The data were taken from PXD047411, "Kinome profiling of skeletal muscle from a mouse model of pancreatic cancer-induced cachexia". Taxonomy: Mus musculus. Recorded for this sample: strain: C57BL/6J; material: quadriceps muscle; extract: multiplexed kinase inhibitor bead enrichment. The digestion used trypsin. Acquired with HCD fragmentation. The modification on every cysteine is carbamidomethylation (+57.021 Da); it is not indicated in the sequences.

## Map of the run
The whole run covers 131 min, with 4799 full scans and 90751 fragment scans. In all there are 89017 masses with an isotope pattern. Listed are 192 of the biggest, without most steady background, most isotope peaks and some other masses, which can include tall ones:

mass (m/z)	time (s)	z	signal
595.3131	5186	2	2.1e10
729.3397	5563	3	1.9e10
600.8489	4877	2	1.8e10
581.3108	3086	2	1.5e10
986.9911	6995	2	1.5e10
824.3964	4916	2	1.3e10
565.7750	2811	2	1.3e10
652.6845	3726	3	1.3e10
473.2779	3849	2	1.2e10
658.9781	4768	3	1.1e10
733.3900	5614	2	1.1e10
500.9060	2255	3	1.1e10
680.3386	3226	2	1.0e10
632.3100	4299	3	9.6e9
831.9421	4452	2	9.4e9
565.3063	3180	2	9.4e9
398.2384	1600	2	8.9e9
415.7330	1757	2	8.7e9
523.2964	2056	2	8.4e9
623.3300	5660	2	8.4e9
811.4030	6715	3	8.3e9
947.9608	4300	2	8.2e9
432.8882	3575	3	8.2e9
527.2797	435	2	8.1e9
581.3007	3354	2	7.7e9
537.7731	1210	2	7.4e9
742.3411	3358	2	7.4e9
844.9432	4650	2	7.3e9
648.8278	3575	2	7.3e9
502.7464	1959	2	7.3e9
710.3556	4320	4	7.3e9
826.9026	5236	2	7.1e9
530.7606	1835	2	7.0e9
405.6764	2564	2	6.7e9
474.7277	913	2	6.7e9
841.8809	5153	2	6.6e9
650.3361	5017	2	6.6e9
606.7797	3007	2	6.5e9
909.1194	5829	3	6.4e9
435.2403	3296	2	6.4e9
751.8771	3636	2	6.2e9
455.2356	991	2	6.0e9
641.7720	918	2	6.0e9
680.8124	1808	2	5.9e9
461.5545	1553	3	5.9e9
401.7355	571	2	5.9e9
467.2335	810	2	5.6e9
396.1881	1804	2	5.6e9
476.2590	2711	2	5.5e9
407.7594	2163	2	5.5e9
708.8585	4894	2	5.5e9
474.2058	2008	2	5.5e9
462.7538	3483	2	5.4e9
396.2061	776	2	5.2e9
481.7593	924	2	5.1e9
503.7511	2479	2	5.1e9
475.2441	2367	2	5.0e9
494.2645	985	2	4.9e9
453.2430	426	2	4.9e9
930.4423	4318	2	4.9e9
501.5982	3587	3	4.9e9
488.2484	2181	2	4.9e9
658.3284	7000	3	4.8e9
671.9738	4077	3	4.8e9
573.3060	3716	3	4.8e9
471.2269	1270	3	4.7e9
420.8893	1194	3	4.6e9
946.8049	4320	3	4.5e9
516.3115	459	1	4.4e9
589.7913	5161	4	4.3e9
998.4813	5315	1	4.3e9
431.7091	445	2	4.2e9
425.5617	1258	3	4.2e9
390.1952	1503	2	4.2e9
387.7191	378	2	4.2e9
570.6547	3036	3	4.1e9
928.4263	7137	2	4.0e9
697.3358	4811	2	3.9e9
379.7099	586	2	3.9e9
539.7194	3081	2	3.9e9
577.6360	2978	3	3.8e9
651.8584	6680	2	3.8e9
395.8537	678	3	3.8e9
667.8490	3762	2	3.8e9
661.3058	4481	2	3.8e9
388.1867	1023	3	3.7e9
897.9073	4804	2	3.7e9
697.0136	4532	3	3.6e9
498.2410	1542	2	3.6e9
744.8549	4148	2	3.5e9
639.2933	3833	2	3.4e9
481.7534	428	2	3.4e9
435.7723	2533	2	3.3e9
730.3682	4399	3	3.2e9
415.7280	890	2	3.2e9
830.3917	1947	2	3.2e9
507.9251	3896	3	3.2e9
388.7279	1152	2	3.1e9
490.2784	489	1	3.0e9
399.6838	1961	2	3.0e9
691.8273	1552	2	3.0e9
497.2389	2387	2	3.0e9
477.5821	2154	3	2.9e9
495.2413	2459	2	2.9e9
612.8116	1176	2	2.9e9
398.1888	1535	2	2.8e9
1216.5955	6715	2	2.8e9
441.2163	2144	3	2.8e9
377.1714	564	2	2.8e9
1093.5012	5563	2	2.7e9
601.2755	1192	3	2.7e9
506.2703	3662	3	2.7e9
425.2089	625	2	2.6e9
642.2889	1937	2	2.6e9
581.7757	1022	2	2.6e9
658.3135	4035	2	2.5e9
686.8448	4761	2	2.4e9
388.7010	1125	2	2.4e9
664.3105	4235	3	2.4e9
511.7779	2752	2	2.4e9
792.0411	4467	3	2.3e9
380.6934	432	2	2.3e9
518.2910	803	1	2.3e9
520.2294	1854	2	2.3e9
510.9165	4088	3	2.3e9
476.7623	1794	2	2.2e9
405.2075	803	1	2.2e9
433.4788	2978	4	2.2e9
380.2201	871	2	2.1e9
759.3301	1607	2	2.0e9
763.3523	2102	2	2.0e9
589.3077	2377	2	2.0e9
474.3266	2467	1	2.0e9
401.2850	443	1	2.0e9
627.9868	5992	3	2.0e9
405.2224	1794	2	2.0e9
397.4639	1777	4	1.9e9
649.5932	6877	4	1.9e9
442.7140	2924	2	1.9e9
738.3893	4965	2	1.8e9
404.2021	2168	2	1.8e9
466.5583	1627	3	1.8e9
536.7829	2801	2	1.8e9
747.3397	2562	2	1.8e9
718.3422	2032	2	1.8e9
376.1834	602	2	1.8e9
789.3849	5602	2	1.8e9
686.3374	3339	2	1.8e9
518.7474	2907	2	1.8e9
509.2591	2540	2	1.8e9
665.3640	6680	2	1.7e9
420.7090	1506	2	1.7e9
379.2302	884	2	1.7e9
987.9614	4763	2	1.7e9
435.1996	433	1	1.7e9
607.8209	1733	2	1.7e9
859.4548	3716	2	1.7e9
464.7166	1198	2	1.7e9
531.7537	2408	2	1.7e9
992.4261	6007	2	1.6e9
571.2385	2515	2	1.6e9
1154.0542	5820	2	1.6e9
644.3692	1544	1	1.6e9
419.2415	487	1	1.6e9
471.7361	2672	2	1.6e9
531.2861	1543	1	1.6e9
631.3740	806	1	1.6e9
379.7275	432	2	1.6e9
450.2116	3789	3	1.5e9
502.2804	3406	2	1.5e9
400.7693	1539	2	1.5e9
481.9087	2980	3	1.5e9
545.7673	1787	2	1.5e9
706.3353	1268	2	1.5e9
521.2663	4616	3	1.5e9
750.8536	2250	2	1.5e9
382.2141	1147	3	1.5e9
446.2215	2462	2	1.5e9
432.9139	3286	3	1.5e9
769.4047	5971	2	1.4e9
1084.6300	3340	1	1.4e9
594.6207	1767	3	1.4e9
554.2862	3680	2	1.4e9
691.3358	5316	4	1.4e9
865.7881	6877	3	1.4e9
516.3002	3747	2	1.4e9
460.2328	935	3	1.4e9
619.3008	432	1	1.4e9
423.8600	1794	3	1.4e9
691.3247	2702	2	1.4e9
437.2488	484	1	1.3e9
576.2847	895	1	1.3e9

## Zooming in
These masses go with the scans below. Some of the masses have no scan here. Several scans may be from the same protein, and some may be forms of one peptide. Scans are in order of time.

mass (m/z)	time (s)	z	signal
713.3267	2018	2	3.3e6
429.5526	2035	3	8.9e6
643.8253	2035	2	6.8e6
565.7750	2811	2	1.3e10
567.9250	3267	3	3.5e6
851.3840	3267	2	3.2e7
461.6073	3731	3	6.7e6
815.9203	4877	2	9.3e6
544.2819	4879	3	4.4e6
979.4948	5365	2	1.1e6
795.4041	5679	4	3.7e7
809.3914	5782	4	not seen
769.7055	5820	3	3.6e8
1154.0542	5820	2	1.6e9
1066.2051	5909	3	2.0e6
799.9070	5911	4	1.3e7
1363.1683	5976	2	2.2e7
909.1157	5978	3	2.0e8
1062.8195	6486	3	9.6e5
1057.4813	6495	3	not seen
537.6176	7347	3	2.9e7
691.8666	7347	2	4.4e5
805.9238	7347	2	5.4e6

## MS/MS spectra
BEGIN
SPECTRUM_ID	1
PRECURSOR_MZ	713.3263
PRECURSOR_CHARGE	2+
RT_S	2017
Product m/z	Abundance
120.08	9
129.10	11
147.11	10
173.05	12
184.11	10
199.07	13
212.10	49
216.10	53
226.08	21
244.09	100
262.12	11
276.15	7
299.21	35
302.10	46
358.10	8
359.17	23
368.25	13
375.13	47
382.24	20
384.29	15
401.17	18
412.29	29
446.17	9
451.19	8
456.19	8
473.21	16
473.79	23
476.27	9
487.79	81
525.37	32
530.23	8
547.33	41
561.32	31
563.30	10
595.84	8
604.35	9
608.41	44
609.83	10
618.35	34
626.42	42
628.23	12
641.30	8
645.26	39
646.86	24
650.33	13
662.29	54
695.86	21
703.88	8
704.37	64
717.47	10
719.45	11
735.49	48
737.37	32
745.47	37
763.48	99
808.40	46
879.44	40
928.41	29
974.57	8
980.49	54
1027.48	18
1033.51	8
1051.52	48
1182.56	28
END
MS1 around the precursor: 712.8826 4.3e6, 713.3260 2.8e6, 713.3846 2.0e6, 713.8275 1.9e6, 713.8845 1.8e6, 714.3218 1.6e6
Match: NEMATAASSSSLEK [confident]
From: Actin, alpha skeletal muscle (Acta1, P68134) (or a close relative)
Matched peaks: 129.10 = y(1)-18, 147.11 = y(1), 216.10 = a(2), 226.08 = b(2)-18, 244.09 = b(2), 276.15 = y(2), 358.10 = b(3)-17, 375.13 = b(3), 446.17 = b(4), 476.27 = y(4), 563.30 = y(5), 650.33 = y(6), 737.37 = y(7), 808.40 = y(8), 879.44 = y(9), 980.49 = y(10), 1033.51 = y(11)-18, 1051.52 = y(11), 1182.56 = y(12)

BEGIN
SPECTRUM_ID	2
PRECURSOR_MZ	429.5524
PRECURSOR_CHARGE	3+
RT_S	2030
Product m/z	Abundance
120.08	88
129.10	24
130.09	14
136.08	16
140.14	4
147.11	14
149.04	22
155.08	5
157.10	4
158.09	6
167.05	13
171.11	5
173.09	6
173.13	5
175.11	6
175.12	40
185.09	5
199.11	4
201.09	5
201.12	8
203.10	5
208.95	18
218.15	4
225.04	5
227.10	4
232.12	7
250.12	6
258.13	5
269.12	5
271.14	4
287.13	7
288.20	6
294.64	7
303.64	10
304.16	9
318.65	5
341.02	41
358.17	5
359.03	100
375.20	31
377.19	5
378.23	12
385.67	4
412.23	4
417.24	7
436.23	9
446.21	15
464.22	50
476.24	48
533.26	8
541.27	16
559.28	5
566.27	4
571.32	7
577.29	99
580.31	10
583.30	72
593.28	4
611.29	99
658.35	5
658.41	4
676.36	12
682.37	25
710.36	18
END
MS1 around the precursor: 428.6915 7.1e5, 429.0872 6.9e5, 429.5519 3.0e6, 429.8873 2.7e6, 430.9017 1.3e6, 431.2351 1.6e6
Match: RGYSFVTTAER [confident]
From: Actin, alpha skeletal muscle (Acta1, P68134) (or a close relative)
Matched peaks: 120.08 = imm(F), 136.08 = imm(Y), 155.08 = int(TA-18), 158.09 = y(1)-17, 173.09 = int(TA), 173.13 = int(VT-28), 175.11 = int(TT-28), 175.12 = y(1), 185.09 = int(TT-18), 201.09 = int(AE), 201.12 = int(VT), 203.10 = int(TT), 287.13 = y(2)-17, 304.16 = y(2), 358.17 = y(3)-17, 375.20 = y(3), 377.19 = b(3), 436.23 = a(4), 446.21 = b(4)-18, 464.22 = b(4), 476.24 = y(4), 559.28 = y(5)-18, 577.29 = y(5), 583.30 = a(5), 593.28 = b(5)-18, 611.29 = b(5), 658.35 = y(6)-18, 676.36 = y(6), 682.37 = a(6), 710.36 = b(6)

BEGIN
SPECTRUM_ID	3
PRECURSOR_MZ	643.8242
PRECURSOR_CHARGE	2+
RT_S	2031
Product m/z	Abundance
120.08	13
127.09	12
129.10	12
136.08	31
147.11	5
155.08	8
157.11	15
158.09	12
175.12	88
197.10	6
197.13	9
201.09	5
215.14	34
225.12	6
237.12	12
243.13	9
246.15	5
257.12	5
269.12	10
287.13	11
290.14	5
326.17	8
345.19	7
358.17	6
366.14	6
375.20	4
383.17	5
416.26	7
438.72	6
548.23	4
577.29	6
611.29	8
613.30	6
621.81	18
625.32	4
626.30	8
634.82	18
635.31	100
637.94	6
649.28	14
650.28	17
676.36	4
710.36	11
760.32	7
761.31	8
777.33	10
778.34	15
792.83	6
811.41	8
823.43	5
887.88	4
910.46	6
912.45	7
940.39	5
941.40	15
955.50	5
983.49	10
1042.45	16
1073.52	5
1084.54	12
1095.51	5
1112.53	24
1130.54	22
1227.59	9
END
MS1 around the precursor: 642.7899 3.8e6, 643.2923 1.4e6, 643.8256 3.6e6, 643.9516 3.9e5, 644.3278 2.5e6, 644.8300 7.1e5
The same neutral mass as scan 2, at another charge and at about the same time. The peaks in common include scan 2's b(5), b(6), y(1), y(3), y(5) and y(6).
Match: RGYSFVTTAER [confident]
From: Actin, alpha skeletal muscle (Acta1, P68134) (or a close relative)
Matched peaks: 120.08 = imm(F), 136.08 = imm(Y), 157.11 = y(1)-18, 158.09 = y(1)-17, 175.12 = y(1), 197.10 = b(2)-17, 201.09 = int(AE), 287.13 = y(2)-17, 358.17 = y(3)-17, 375.20 = y(3), 577.29 = y(5), 611.29 = b(5), 634.82 = prec-18(2+), 635.31 = prec-17(2+), 676.36 = y(6), 710.36 = b(6), 811.41 = b(7), 823.43 = y(7), 910.46 = y(8), 912.45 = b(8), 955.50 = a(9), 983.49 = b(9), 1073.52 = y(9), 1084.54 = a(10), 1095.51 = b(10)-17, 1112.53 = b(10), 1130.54 = y(10)

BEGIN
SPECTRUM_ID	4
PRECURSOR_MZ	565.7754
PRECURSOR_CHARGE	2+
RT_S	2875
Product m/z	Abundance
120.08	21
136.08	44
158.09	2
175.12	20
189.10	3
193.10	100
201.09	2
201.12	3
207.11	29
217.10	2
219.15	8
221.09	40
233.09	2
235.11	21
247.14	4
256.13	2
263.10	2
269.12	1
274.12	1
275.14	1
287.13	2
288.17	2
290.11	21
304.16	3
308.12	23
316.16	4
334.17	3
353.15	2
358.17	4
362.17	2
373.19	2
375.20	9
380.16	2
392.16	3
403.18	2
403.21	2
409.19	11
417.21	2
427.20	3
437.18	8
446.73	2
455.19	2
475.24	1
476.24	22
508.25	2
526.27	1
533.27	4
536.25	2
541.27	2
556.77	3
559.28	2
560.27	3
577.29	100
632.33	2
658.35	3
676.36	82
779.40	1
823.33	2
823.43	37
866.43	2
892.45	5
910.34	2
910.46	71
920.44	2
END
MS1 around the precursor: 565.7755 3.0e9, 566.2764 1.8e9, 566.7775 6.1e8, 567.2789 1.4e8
Against scan 3, this peptide measures about 156.10 Da lighter. The peaks in common include that scan's y(1), y(3), y(5), y(6), y(7) and y(8). Moved by the same mass: that scan's b(5) to 455.19 (b(4) here).
Match: GYSFVTTAER [confident]
From: Actin, alpha skeletal muscle (Acta1, P68134) (or a close relative)
Matched peaks: 120.08 = imm(F), 136.08 = imm(Y), 158.09 = y(1)-17, 175.12 = y(1), 193.10 = a(2), 201.09 = int(AE), 201.12 = int(VT), 207.11 = int(SF-28), 217.10 = int(SF-18), 219.15 = int(FV-28), 221.09 = b(2), 235.11 = int(SF), 247.14 = int(FV), 287.13 = y(2)-17, 290.11 = b(3)-18, 304.16 = y(2), 308.12 = b(3), 316.16 = int(SFV-18), 334.17 = int(SFV), 358.17 = y(3)-17, 375.20 = y(3), 403.18 = int(TTAE), 403.21 = y(7)-18(2+), 427.20 = a(4), 437.18 = b(4)-18, 446.73 = y(8)-18(2+), 455.19 = b(4), 476.24 = y(4), 536.25 = b(5)-18, 556.77 = prec-18(2+), 559.28 = y(5)-18, 560.27 = y(5)-17, 577.29 = y(5), 658.35 = y(6)-18, 676.36 = y(6), 823.43 = y(7), 892.45 = y(8)-18, 910.46 = y(8)

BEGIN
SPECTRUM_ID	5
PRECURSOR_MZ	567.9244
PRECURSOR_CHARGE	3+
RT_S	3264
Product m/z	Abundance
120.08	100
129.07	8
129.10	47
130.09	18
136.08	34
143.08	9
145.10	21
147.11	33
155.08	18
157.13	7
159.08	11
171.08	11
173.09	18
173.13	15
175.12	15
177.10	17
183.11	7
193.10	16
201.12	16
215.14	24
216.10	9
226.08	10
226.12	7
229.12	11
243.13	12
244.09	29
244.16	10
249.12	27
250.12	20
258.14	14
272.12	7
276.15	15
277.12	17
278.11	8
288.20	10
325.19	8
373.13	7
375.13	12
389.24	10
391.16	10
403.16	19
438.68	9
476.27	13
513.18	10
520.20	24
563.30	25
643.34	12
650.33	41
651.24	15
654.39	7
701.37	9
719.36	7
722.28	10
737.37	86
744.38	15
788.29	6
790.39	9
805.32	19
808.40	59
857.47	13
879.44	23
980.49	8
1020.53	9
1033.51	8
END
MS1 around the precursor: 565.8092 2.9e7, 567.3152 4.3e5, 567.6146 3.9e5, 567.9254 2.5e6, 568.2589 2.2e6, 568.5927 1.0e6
Compared with scan 1, this peptide measures about 276.11 Da heavier. The peaks in common include that scan's y(2), y(4), y(5), y(6), y(7), y(8), y(9) and y(10). Moved by the same mass: scan 1's b(2) to 520.20 (b(4) here), b(3) to 651.24 (b(5) here), b(4) to 722.28 (b(6) here).
Match: FENEMATAASSSSLEK [confident]
From: Actin, alpha skeletal muscle (Acta1, P68134) (or a close relative)
Matched peaks: 120.08 = imm(F), 129.10 = y(1)-18, 130.09 = y(1)-17, 143.08 = int(AA), 145.10 = int(AT-28), 147.11 = y(1), 155.08 = int(AT-18), 159.08 = int(AS), 173.09 = int(AT), 173.13 = int(SL-28), 183.11 = int(SL-18), 201.12 = int(SL), 215.14 = int(LE-28), 216.10 = int(EN-28), 226.08 = int(EN-18), 243.13 = int(LE), 244.09 = int(EN), 249.12 = a(2), 258.14 = y(2)-18, 276.15 = y(2), 277.12 = b(2), 373.13 = int(ENE), 375.13 = int(NEM), 389.24 = y(3), 391.16 = b(3), 476.27 = y(4), 520.20 = b(4), 563.30 = y(5), 650.33 = y(6), 651.24 = b(5), 719.36 = y(7)-18, 722.28 = b(6), 737.37 = y(7), 790.39 = y(8)-18, 805.32 = b(7)-18, 808.40 = y(8), 879.44 = y(9), 980.49 = y(10), 1033.51 = y(11)-18

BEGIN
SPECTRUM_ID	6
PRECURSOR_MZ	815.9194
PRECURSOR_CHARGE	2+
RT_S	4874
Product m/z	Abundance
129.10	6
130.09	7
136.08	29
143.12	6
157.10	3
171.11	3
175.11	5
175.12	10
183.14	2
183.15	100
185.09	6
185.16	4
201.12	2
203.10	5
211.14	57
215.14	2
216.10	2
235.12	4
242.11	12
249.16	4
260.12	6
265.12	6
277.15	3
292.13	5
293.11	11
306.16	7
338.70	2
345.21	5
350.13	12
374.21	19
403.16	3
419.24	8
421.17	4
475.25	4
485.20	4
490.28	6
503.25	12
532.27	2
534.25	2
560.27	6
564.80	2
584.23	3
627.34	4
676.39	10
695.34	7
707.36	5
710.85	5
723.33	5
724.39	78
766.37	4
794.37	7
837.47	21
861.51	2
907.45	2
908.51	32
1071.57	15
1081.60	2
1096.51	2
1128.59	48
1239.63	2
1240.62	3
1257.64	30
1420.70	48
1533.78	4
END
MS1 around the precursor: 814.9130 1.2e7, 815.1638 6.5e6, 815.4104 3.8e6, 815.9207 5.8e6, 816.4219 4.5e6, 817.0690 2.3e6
Match: PIYEGYALPHAIMR [confident]
From: Actin, alpha skeletal muscle (Acta1, P68134) (or a close relative)
Matched peaks: 136.08 = imm(Y), 175.12 = y(1), 183.15 = a(2), 211.14 = b(2), 235.12 = int(PH), 249.16 = int(IY-28), 265.12 = int(YE-28), 277.15 = int(IY), 292.13 = int(GYA), 293.11 = int(YE), 306.16 = y(2), 350.13 = int(YEG), 374.21 = b(3), 419.24 = y(3), 421.17 = int(EGYA), 475.25 = a(4), 490.28 = y(4), 503.25 = b(4), 532.27 = a(5), 560.27 = b(5), 564.80 = y(10)(2+), 627.34 = y(5), 695.34 = a(6), 707.36 = y(6)-17, 710.85 = y(12)(2+), 723.33 = b(6), 724.39 = y(6), 766.37 = a(7), 794.37 = b(7), 837.47 = y(7), 907.45 = b(8), 908.51 = y(8), 1071.57 = y(9), 1128.59 = y(10), 1239.63 = y(11)-18, 1240.62 = y(11)-18 M+1, 1257.64 = y(11), 1420.70 = y(12), 1533.78 = y(13)

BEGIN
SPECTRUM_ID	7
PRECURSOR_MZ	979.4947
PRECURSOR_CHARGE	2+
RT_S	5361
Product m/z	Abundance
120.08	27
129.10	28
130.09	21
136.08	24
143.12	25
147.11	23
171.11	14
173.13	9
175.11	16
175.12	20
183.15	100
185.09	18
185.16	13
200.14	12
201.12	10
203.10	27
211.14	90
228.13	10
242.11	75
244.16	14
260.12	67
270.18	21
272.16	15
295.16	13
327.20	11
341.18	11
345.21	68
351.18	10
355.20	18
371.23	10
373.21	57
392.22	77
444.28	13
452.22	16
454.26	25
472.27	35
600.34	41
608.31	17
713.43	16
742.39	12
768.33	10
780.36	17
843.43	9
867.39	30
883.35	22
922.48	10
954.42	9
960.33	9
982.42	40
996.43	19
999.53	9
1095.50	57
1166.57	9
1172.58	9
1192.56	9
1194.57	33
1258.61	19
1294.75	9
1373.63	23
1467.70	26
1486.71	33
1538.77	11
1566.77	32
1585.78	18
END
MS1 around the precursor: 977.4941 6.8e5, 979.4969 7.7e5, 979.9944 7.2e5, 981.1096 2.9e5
Match: TTGIVLDSGDGVTHNVPIY [confident]
From: Actin, alpha skeletal muscle (Acta1, P68134) (or a close relative)
Matched peaks: 136.08 = imm(Y), 175.11 = a(2), 185.09 = b(2)-18, 203.10 = b(2), 242.11 = b(3)-18, 260.12 = b(3), 270.18 = int(GIV), 272.16 = int(TGI), 295.16 = y(2), 345.21 = a(4), 351.18 = int(HNV), 355.20 = b(4)-18, 371.23 = int(TGIV), 373.21 = b(4), 392.22 = y(3), 444.28 = a(5), 452.22 = int(VTHN), 454.26 = b(5)-18, 472.27 = b(5), 742.39 = y(6), 843.43 = y(7), 999.53 = y(9), 1258.61 = y(12), 1373.63 = y(13), 1467.70 = b(15), 1486.71 = y(14), 1538.77 = a(16), 1566.77 = b(16), 1585.78 = y(15)

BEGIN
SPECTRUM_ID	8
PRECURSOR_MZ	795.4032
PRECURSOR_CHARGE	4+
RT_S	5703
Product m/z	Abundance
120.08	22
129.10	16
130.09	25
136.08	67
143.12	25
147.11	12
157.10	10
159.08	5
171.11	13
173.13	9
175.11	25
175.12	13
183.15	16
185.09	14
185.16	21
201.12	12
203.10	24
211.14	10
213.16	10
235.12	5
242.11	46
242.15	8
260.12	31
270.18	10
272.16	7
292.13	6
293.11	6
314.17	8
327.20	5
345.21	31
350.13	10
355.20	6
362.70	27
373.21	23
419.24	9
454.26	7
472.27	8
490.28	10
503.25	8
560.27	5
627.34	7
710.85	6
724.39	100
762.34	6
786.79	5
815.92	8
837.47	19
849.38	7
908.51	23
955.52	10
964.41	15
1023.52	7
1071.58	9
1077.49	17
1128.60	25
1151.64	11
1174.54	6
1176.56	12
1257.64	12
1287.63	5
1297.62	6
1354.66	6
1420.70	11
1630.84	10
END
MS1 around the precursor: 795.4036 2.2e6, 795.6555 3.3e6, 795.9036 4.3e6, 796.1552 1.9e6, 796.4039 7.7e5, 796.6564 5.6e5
Match: TTGIVLD(-h2o)SGDGVTHNVPIYEGYALPHAIMR [unlikely] / TTGIVLDSGD(-h2o)GVTHNVPIYEGYALPHAIMR [unlikely] / TTGIVLDSGDGVT(-h2o)HNVPIYEGYALPHAIMR [unlikely] / TTGIVLDS(-h2o)GDGVTHNVPIYEGYALPHAIMR [unlikely]
Positional isomers that this scan does not fully resolve.
From: Actin, alpha skeletal muscle (Acta1, P68134) (or a close relative)
Matched peaks under the best match: 129.10 = int(GV-28), 136.08 = imm(Y), 143.12 = int(GI-28), 157.10 = int(GV), 159.08 = int(TG), 171.11 = int(GI), 173.13 = int(VT-28), 175.11 = a(2), 175.12 = y(1), 183.15 = int(PI-28), 185.09 = b(2)-18, 185.16 = int(IV-28), 201.12 = int(VT), 203.10 = b(2), 211.14 = int(PI), 213.16 = int(IV), 235.12 = int(PH), 242.11 = b(3)-18, 260.12 = b(3), 270.18 = int(GIV), 272.16 = int(TGI), 292.13 = int(GYA), 293.11 = int(YE), 314.17 = y(5)(2+), 345.21 = a(4), 350.13 = int(YEG), 355.20 = b(4)-18, 362.70 = y(6)(2+), 373.21 = b(4), 419.24 = y(3), 454.26 = b(5)-18, 472.27 = b(5), 490.28 = y(4), 503.25 = int(PIYE), 560.27 = int(PIYEG), 627.34 = y(5), 710.85 = y(12)(2+), 724.39 = y(6), 815.92 = y(14)(2+), 837.47 = y(7), 908.51 = y(8), 1071.58 = y(9), 1128.60 = y(10), 1257.64 = y(11), 1297.62 = y(24)(2+), 1420.70 = y(12), 1630.84 = y(14)

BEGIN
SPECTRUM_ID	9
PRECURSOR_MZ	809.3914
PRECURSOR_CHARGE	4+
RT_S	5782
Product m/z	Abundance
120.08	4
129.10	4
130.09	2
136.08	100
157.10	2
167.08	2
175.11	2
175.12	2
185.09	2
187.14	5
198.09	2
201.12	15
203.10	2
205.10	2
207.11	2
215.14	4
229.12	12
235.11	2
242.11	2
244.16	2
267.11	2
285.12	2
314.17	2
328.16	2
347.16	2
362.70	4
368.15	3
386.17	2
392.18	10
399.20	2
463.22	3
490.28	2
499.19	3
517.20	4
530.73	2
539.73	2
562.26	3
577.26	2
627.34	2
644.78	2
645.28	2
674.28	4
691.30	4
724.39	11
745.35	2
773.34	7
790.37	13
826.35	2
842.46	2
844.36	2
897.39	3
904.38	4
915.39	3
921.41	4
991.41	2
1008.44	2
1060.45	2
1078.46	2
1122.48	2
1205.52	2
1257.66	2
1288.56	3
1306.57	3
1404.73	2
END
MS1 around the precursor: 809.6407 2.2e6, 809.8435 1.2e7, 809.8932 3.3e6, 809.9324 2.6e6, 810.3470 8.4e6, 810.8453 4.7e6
Match: TTGIVLDSGDGVTHNVPIYEGYALPHAIMR and a calcium ion in place of two protons (+37.947 Da), position not fixed by the fragments [possible]
From: Actin, alpha skeletal muscle (Acta1, P68134) (or a close relative), if the peptide is right
Matched peaks: 129.10 = int(GV-28), 136.08 = imm(Y), 157.10 = int(GV), 175.11 = a(2), 175.12 = y(1), 185.09 = b(2)-18, 201.12 = int(VT), 203.10 = b(2), 207.11 = int(YA-28), 235.11 = int(YA), 242.11 = b(3)-18, 314.17 = y(5)(2+), 362.70 = y(6)(2+), 490.28 = y(4), 627.34 = y(5), 724.39 = y(6)

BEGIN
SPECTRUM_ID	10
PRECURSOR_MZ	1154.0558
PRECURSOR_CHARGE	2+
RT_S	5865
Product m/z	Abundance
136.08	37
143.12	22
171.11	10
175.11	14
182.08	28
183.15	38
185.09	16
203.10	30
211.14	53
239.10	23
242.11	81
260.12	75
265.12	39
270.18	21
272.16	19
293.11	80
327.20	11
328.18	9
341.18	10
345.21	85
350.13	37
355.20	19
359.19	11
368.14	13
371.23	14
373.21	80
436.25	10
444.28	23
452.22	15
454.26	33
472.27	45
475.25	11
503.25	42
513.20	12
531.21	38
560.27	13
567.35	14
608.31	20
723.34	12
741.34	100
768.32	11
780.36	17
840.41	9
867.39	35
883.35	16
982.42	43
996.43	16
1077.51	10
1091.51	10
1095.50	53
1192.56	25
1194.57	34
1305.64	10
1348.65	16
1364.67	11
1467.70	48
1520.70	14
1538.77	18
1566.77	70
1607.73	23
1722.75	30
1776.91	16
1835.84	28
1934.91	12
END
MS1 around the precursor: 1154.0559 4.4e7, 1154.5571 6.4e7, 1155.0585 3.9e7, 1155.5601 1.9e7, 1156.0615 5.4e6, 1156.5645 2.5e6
Against scan 7, the neutral mass is about 349.12 Da heavier. Shared peaks include that scan's b(2), b(3), b(4), b(5), b(15) and b(16). Shifted by that mass: that scan's y(3) to 741.34 (y(6) here), y(6) to 1091.51 (y(9) here), y(7) to 1192.56 (y(10) here), y(9) to 1348.65 (y(12) here), y(12) to 1607.73 (y(15) here).
Match: TTGIVLDSGDGVTHNVPIYEGY [confident]
From: Actin, alpha skeletal muscle (Acta1, P68134) (or a close relative)
Matched peaks: 136.08 = imm(Y), 143.12 = int(GI-28), 171.11 = int(GI), 175.11 = a(2), 182.08 = y(1), 183.15 = int(PI-28), 185.09 = b(2)-18, 203.10 = b(2), 211.14 = int(PI), 239.10 = y(2), 242.11 = b(3)-18, 260.12 = b(3), 265.12 = int(YE-28), 270.18 = int(GIV), 272.16 = int(TGI), 293.11 = int(YE), 328.18 = int(VLD), 345.21 = a(4), 350.13 = y(3)-18, 355.20 = b(4)-18, 368.14 = y(3), 371.23 = int(TGIV), 373.21 = b(4), 444.28 = a(5), 452.22 = int(VTHN), 454.26 = b(5)-18, 472.27 = b(5), 503.25 = int(PIYE), 513.20 = y(4)-18, 531.21 = y(4), 560.27 = int(PIYEG), 567.35 = b(6)-18, 723.34 = y(6)-18, 741.34 = y(6), 840.41 = y(7), 1091.51 = y(9), 1192.56 = y(10), 1348.65 = y(12), 1467.70 = b(15), 1520.70 = y(14), 1538.77 = a(16), 1566.77 = b(16), 1607.73 = y(15), 1722.75 = y(16), 1776.91 = b(18), 1835.84 = y(17), 1934.91 = y(18)

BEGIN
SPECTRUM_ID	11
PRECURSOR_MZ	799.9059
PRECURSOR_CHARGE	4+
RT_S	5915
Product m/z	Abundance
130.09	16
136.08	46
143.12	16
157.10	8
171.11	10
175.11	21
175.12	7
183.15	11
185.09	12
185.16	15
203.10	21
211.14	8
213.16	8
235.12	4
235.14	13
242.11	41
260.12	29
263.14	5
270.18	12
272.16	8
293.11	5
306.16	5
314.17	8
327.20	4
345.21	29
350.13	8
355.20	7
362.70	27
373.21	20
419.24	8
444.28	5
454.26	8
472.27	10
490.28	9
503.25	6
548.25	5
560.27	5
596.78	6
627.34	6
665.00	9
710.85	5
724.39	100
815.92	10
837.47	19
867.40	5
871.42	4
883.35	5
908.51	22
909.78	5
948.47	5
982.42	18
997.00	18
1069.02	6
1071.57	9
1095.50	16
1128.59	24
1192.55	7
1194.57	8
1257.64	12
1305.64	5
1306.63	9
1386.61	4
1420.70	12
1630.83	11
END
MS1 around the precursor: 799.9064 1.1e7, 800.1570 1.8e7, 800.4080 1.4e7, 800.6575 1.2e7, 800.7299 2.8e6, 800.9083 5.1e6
Compared with scan 10, the neutral mass is about 889.50 Da heavier. Shared peaks include scan 10's b(2), b(3), b(4) and b(5). Moved by the same mass: that scan's y(1) to 1071.57 (y(9) here), y(2) to 1128.59 (y(10) here), y(3) to 1257.64 (y(11) here), y(4) to 1420.70 (y(12) here), y(6) to 1630.83 (y(14) here).
Match: TTGIVLDSGDGVTHNVPIYEGYALPHAIMR [confident]
From: Actin, alpha skeletal muscle (Acta1, P68134) (or a close relative)
Matched peaks: 136.08 = imm(Y), 143.12 = int(GI-28), 157.10 = int(GV), 171.11 = int(GI), 175.11 = a(2), 175.12 = y(1), 183.15 = int(PI-28), 185.09 = b(2)-18, 185.16 = int(IV-28), 203.10 = b(2), 211.14 = int(PI), 213.16 = int(IV), 235.12 = int(PH), 242.11 = b(3)-18, 260.12 = b(3), 270.18 = int(GIV), 272.16 = int(TGI), 293.11 = int(YE), 306.16 = y(2), 314.17 = y(5)(2+), 345.21 = a(4), 350.13 = int(YEG), 355.20 = b(4)-18, 362.70 = y(6)(2+), 373.21 = b(4), 419.24 = y(3), 444.28 = a(5), 454.26 = b(5)-18, 472.27 = b(5), 490.28 = y(4), 503.25 = int(PIYE), 560.27 = int(PIYEG), 627.34 = y(5), 710.85 = y(12)(2+), 724.39 = y(6), 815.92 = y(14)(2+), 837.47 = y(7), 871.42 = y(24)(3+), 908.51 = y(8), 1071.57 = y(9), 1128.59 = y(10), 1257.64 = y(11), 1306.63 = y(24)(2+), 1420.70 = y(12), 1630.83 = y(14)

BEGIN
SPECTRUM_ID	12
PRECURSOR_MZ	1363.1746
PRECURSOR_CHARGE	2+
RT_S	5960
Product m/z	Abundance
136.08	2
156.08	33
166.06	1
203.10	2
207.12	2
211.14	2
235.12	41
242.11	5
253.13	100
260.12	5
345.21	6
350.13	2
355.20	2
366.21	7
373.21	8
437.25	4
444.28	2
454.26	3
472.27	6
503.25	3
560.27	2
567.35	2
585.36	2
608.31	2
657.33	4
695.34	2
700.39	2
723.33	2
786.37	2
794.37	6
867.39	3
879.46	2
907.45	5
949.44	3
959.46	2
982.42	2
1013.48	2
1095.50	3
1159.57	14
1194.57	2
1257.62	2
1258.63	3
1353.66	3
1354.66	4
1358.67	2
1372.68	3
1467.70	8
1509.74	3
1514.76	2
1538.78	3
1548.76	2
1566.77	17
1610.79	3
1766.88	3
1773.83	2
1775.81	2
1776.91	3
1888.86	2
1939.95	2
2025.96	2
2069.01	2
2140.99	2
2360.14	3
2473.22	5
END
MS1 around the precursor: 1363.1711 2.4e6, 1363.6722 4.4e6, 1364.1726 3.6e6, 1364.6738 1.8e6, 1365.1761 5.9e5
Compared with scan 10, this peptide measures about 418.24 Da heavier. The peaks in common include that scan's b(2), b(3), b(4), b(5), b(15), b(16) and b(18). Shifted by that mass: that scan's y(2) to 657.33 (y(6) here), y(3) to 786.37 (y(7) here), y(4) to 949.44 (y(8) here), y(6) to 1159.57 (y(10) here), y(7) to 1258.63 (y(11) here).
Match: TTGIVLDSGDGVTHNVPIYEGYALPH [confident]
From: Actin, alpha skeletal muscle (Acta1, P68134) (or a close relative)
Matched peaks: 136.08 = imm(Y), 156.08 = y(1), 203.10 = b(2), 211.14 = int(PI), 235.12 = y(2)-18, 242.11 = b(3)-18, 253.13 = y(2), 260.12 = b(3), 345.21 = a(4), 350.13 = int(YEG), 355.20 = b(4)-18, 366.21 = y(3), 373.21 = b(4), 437.25 = y(4), 444.28 = a(5), 454.26 = b(5)-18, 472.27 = b(5), 503.25 = int(PIYE), 560.27 = int(PIYEG), 567.35 = b(6)-18, 585.36 = b(6), 657.33 = y(6), 700.39 = b(7), 723.33 = int(PIYEGY), 786.37 = y(7), 949.44 = y(8), 959.46 = b(10), 1013.48 = y(19)(2+), 1159.57 = y(10), 1258.63 = y(11), 1353.66 = b(14), 1354.66 = prec-17(2+), 1372.68 = y(12), 1467.70 = b(15), 1509.74 = y(13), 1538.78 = a(16), 1548.76 = b(16)-18, 1566.77 = b(16), 1610.79 = y(14), 1766.88 = y(16), 1776.91 = b(18), 2025.96 = y(19), 2069.01 = b(20), 2140.99 = y(20), 2360.14 = b(23), 2473.22 = b(24)

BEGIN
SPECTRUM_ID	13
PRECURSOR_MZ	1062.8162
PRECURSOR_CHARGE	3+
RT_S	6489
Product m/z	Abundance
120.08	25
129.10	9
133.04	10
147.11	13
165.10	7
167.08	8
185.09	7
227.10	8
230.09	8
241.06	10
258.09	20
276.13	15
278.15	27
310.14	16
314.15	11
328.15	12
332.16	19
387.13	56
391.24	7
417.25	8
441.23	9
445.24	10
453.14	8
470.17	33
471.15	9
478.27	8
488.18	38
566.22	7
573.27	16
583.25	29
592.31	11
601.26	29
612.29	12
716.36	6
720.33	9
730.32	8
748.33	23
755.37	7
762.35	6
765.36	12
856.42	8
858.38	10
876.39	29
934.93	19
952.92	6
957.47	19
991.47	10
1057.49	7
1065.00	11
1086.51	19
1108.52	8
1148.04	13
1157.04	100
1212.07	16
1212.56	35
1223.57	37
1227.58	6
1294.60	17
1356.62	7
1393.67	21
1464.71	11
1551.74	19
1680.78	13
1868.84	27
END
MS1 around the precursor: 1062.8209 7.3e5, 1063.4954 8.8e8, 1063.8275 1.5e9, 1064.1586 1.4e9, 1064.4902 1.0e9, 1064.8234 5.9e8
Match: CPETLFQP(ox)S(-h2o)FIGMESAGIHETTYNSIMK [probable]
From: Actin, alpha skeletal muscle (Acta1, P68134) (or a close relative)
Matched peaks: 120.08 = imm(F), 129.10 = y(1)-18, 133.04 = a(1), 147.11 = y(1), 227.10 = int(PE), 230.09 = a(2), 258.09 = b(2), 276.13 = int(FQ), 278.15 = y(2), 310.14 = int(PET-18), 328.15 = int(PET), 387.13 = b(3), 391.24 = y(3), 441.23 = int(PETL), 470.17 = b(4)-18, 478.27 = y(4), 488.18 = b(4), 573.27 = a(5), 583.25 = b(5)-18, 592.31 = y(5), 601.26 = b(5), 612.29 = y(10)(2+), 716.36 = int(PETLFQ), 720.33 = a(6), 730.32 = b(6)-18, 748.33 = b(6), 755.37 = y(6), 856.42 = y(7), 858.38 = b(7)-18, 876.39 = b(7), 934.93 = y(17)(2+), 957.47 = y(8), 991.47 = y(18)(2+), 1065.00 = y(19)(2+), 1086.51 = y(9), 1223.57 = y(10), 1393.67 = y(12), 1464.71 = y(13), 1551.74 = y(14), 1680.78 = y(15), 1868.84 = y(17)

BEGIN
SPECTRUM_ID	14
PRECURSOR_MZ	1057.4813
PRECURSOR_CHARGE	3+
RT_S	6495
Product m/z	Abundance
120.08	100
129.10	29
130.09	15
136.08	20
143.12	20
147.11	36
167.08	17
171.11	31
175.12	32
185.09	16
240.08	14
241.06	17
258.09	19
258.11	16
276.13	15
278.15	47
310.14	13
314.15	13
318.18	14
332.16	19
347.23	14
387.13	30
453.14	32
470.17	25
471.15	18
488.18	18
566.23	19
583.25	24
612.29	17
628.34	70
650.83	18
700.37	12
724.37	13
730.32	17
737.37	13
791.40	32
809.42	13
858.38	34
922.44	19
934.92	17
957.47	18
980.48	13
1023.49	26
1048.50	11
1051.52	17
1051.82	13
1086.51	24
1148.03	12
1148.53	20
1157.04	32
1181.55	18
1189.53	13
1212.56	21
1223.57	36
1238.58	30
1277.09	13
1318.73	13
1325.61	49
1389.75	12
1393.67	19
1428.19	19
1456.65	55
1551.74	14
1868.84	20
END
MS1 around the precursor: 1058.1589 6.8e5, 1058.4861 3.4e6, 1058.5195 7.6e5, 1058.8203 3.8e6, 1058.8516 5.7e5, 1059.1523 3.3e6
Relative to scan 13, this peptide measures about 16.00 Da lighter. Shared peaks include that scan's y(8), y(9), y(10), y(10)(2+), y(12), y(14), y(17) and y(17)(2+).
Match: CPET(-h2o)LFQPSFIGMESAGIHETTYNSIMK [possible]
From: Actin, alpha skeletal muscle (Acta1, P68134) (or a close relative), if the peptide is right
Matched peaks: 120.08 = imm(F), 129.10 = y(1)-18, 130.09 = y(1)-17, 136.08 = imm(Y), 143.12 = int(IG-28), 147.11 = y(1), 167.08 = int(PS-18), 171.11 = int(IG), 185.09 = int(PS), 240.08 = b(2)-18, 258.09 = b(2), 276.13 = int(FQ), 278.15 = y(2), 310.14 = int(PET(-h2o)), 314.15 = int(PSF-18), 318.18 = int(FIG), 332.16 = int(PSF), 387.13 = b(3), 470.17 = b(4), 583.25 = b(5), 612.29 = y(10)(2+), 730.32 = b(6), 737.37 = y(6)-18, 858.38 = b(7), 934.92 = y(17)(2+), 957.47 = y(8), 1051.82 = prec-17(3+), 1086.51 = y(9), 1148.03 = y(21)-18(2+), 1148.53 = y(21)-17(2+), 1157.04 = y(21)(2+), 1189.53 = b(10), 1212.56 = y(22)-17(2+), 1223.57 = y(10), 1393.67 = y(12), 1551.74 = y(14), 1868.84 = y(17)

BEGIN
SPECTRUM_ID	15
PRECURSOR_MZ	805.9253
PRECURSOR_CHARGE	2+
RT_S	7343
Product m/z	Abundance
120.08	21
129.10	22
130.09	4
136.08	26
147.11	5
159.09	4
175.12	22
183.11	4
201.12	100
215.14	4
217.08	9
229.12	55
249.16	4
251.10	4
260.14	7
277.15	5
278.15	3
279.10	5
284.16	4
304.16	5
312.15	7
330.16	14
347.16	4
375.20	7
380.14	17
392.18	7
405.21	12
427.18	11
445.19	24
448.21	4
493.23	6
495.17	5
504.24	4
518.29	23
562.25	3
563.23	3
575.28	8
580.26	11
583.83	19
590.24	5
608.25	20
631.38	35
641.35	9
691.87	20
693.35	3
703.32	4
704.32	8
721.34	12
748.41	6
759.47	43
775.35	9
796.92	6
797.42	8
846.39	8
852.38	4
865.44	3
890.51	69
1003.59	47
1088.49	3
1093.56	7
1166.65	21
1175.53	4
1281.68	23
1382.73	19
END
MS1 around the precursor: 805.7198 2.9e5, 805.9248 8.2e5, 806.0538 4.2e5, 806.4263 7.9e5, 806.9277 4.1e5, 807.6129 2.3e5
Match: DLTDYLMKILTER [confident]
From: Actin, alpha skeletal muscle (Acta1, P68134) (or a close relative)
Matched peaks: 136.08 = imm(Y), 175.12 = y(1), 201.12 = a(2), 215.14 = int(LT), 217.08 = int(TD), 229.12 = b(2), 249.16 = int(YL-28), 251.10 = int(DY-28), 260.14 = int(MK), 277.15 = int(YL), 279.10 = int(DY), 304.16 = y(2), 312.15 = b(3)-18, 330.16 = b(3), 380.14 = int(TDY), 392.18 = int(DYL), 405.21 = y(3), 427.18 = b(4)-18, 445.19 = b(4), 493.23 = int(LTDY), 518.29 = y(4), 580.26 = a(5), 583.83 = y(9)(2+), 590.24 = b(5)-18, 608.25 = b(5), 631.38 = y(5), 641.35 = y(10)(2+), 691.87 = y(11)(2+), 693.35 = a(6), 703.32 = b(6)-18, 721.34 = b(6), 748.41 = y(12)(2+), 759.47 = y(6), 796.92 = prec-18(2+), 797.42 = prec-17(2+), 852.38 = b(7), 890.51 = y(7), 1003.59 = y(8), 1093.56 = b(9), 1166.65 = y(9), 1281.68 = y(10), 1382.73 = y(11)

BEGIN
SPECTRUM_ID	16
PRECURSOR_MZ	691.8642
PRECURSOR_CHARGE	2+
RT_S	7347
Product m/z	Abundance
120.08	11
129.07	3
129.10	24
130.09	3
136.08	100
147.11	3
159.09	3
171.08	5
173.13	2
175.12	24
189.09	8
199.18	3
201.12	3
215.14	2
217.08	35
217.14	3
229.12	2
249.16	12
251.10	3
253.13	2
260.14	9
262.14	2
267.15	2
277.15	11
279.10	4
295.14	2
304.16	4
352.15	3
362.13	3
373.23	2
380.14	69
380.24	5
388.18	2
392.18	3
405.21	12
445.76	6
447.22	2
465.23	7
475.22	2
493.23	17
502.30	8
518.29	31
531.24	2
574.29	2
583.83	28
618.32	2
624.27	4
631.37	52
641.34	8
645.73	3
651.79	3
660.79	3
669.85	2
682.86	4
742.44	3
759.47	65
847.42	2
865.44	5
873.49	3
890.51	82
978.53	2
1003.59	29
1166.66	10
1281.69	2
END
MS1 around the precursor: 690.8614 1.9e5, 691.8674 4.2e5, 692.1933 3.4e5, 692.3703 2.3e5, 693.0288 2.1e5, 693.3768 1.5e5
Compared with scan 15, the neutral mass is about 228.12 Da lighter. Recurring here: that scan's y(5), y(6), y(7), y(8), y(9), y(9)(2+), y(10) and y(10)(2+). Moved by the same mass: that scan's b(6) to 493.23 (b(4) here), b(7) to 624.27 (b(5) here), b(9) to 865.44 (b(7) here).
Match: TDYLMKILTER [confident]
From: Actin, alpha skeletal muscle (Acta1, P68134) (or a close relative)
Matched peaks: 136.08 = imm(Y), 175.12 = y(1), 189.09 = a(2), 215.14 = int(LT), 217.08 = b(2), 249.16 = int(YL-28), 251.10 = int(DY-28), 260.14 = int(MK), 277.15 = int(YL), 279.10 = int(DY), 304.16 = y(2), 352.15 = a(3), 362.13 = b(3)-18, 373.23 = int(LMK), 380.14 = b(3), 380.24 = y(6)(2+), 388.18 = y(3)-17, 392.18 = int(DYL), 405.21 = y(3), 445.76 = y(7)(2+), 465.23 = a(4), 475.22 = b(4)-18, 493.23 = b(4), 502.30 = y(8)(2+), 518.29 = y(4), 583.83 = y(9)(2+), 624.27 = b(5), 631.37 = y(5), 641.34 = y(10)(2+), 682.86 = prec-18(2+), 742.44 = y(6)-17, 759.47 = y(6), 865.44 = b(7), 873.49 = y(7)-17, 890.51 = y(7), 978.53 = b(8), 1003.59 = y(8), 1166.66 = y(9), 1281.69 = y(10)

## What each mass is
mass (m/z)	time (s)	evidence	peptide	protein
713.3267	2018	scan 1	NEMATAASSSSLEK	Acta1 (or a close relative)
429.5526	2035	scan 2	RGYSFVTTAER	Acta1 (or a close relative)
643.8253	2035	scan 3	RGYSFVTTAER	Acta1 (or a close relative)
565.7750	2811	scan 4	GYSFVTTAER	Acta1 (or a close relative)
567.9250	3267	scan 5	FENEMATAASSSSLEK	Acta1 (or a close relative)
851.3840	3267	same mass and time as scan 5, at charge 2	FENEMATAASSSSLEK	Acta1 (or a close relative)
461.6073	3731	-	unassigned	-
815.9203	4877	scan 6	PIYEGYALPHAIMR	Acta1 (or a close relative)
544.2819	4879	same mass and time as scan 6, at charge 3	PIYEGYALPHAIMR	Acta1 (or a close relative)
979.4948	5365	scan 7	TTGIVLDSGDGVTHNVPIY	Acta1 (or a close relative)
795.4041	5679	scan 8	TTGIVLD(-h2o)SGDGVTHNVPIYEGYALPHAIMR (site uncertain)	Acta1 (or a close relative)
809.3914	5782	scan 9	TTGIVLDSGDGVTHNVPIYEGYALPHAIMR, carrying a calcium ion in place of two protons (+37.947 Da) at an undetermined site (only a guess)	Acta1 (or a close relative), if the peptide is right
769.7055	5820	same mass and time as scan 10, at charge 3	TTGIVLDSGDGVTHNVPIYEGY	Acta1 (or a close relative)
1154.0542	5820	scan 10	TTGIVLDSGDGVTHNVPIYEGY	Acta1 (or a close relative)
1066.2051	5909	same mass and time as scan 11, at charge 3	TTGIVLDSGDGVTHNVPIYEGYALPHAIMR	Acta1 (or a close relative)
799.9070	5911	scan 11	TTGIVLDSGDGVTHNVPIYEGYALPHAIMR	Acta1 (or a close relative)
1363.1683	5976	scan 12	TTGIVLDSGDGVTHNVPIYEGYALPH	Acta1 (or a close relative)
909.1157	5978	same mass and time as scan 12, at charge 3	TTGIVLDSGDGVTHNVPIYEGYALPH	Acta1 (or a close relative)
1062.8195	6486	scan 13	CPETLFQP(ox)S(-h2o)FIGMESAGIHETTYNSIMK	Acta1 (or a close relative)
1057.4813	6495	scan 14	CPET(-h2o)LFQPSFIGMESAGIHETTYNSIMK (uncertain)	Acta1 (or a close relative), if the peptide is right
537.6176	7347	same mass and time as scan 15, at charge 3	DLTDYLMKILTER	Acta1 (or a close relative)
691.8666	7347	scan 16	TDYLMKILTER	Acta1 (or a close relative)
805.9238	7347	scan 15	DLTDYLMKILTER	Acta1 (or a close relative)

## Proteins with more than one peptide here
- Scans 1, 2, 3, 4, 5, 6, 7, 8, 10, 11, 12, 13, 15 and 16: 12 peptides of Actin, alpha skeletal muscle (Acta1, P68134). These scans cover residues 150-179, 186-208, 225-240 and 259-286 of its 377 residues. Each could also come from a close relative. Scans 9 and 14 may belong here too.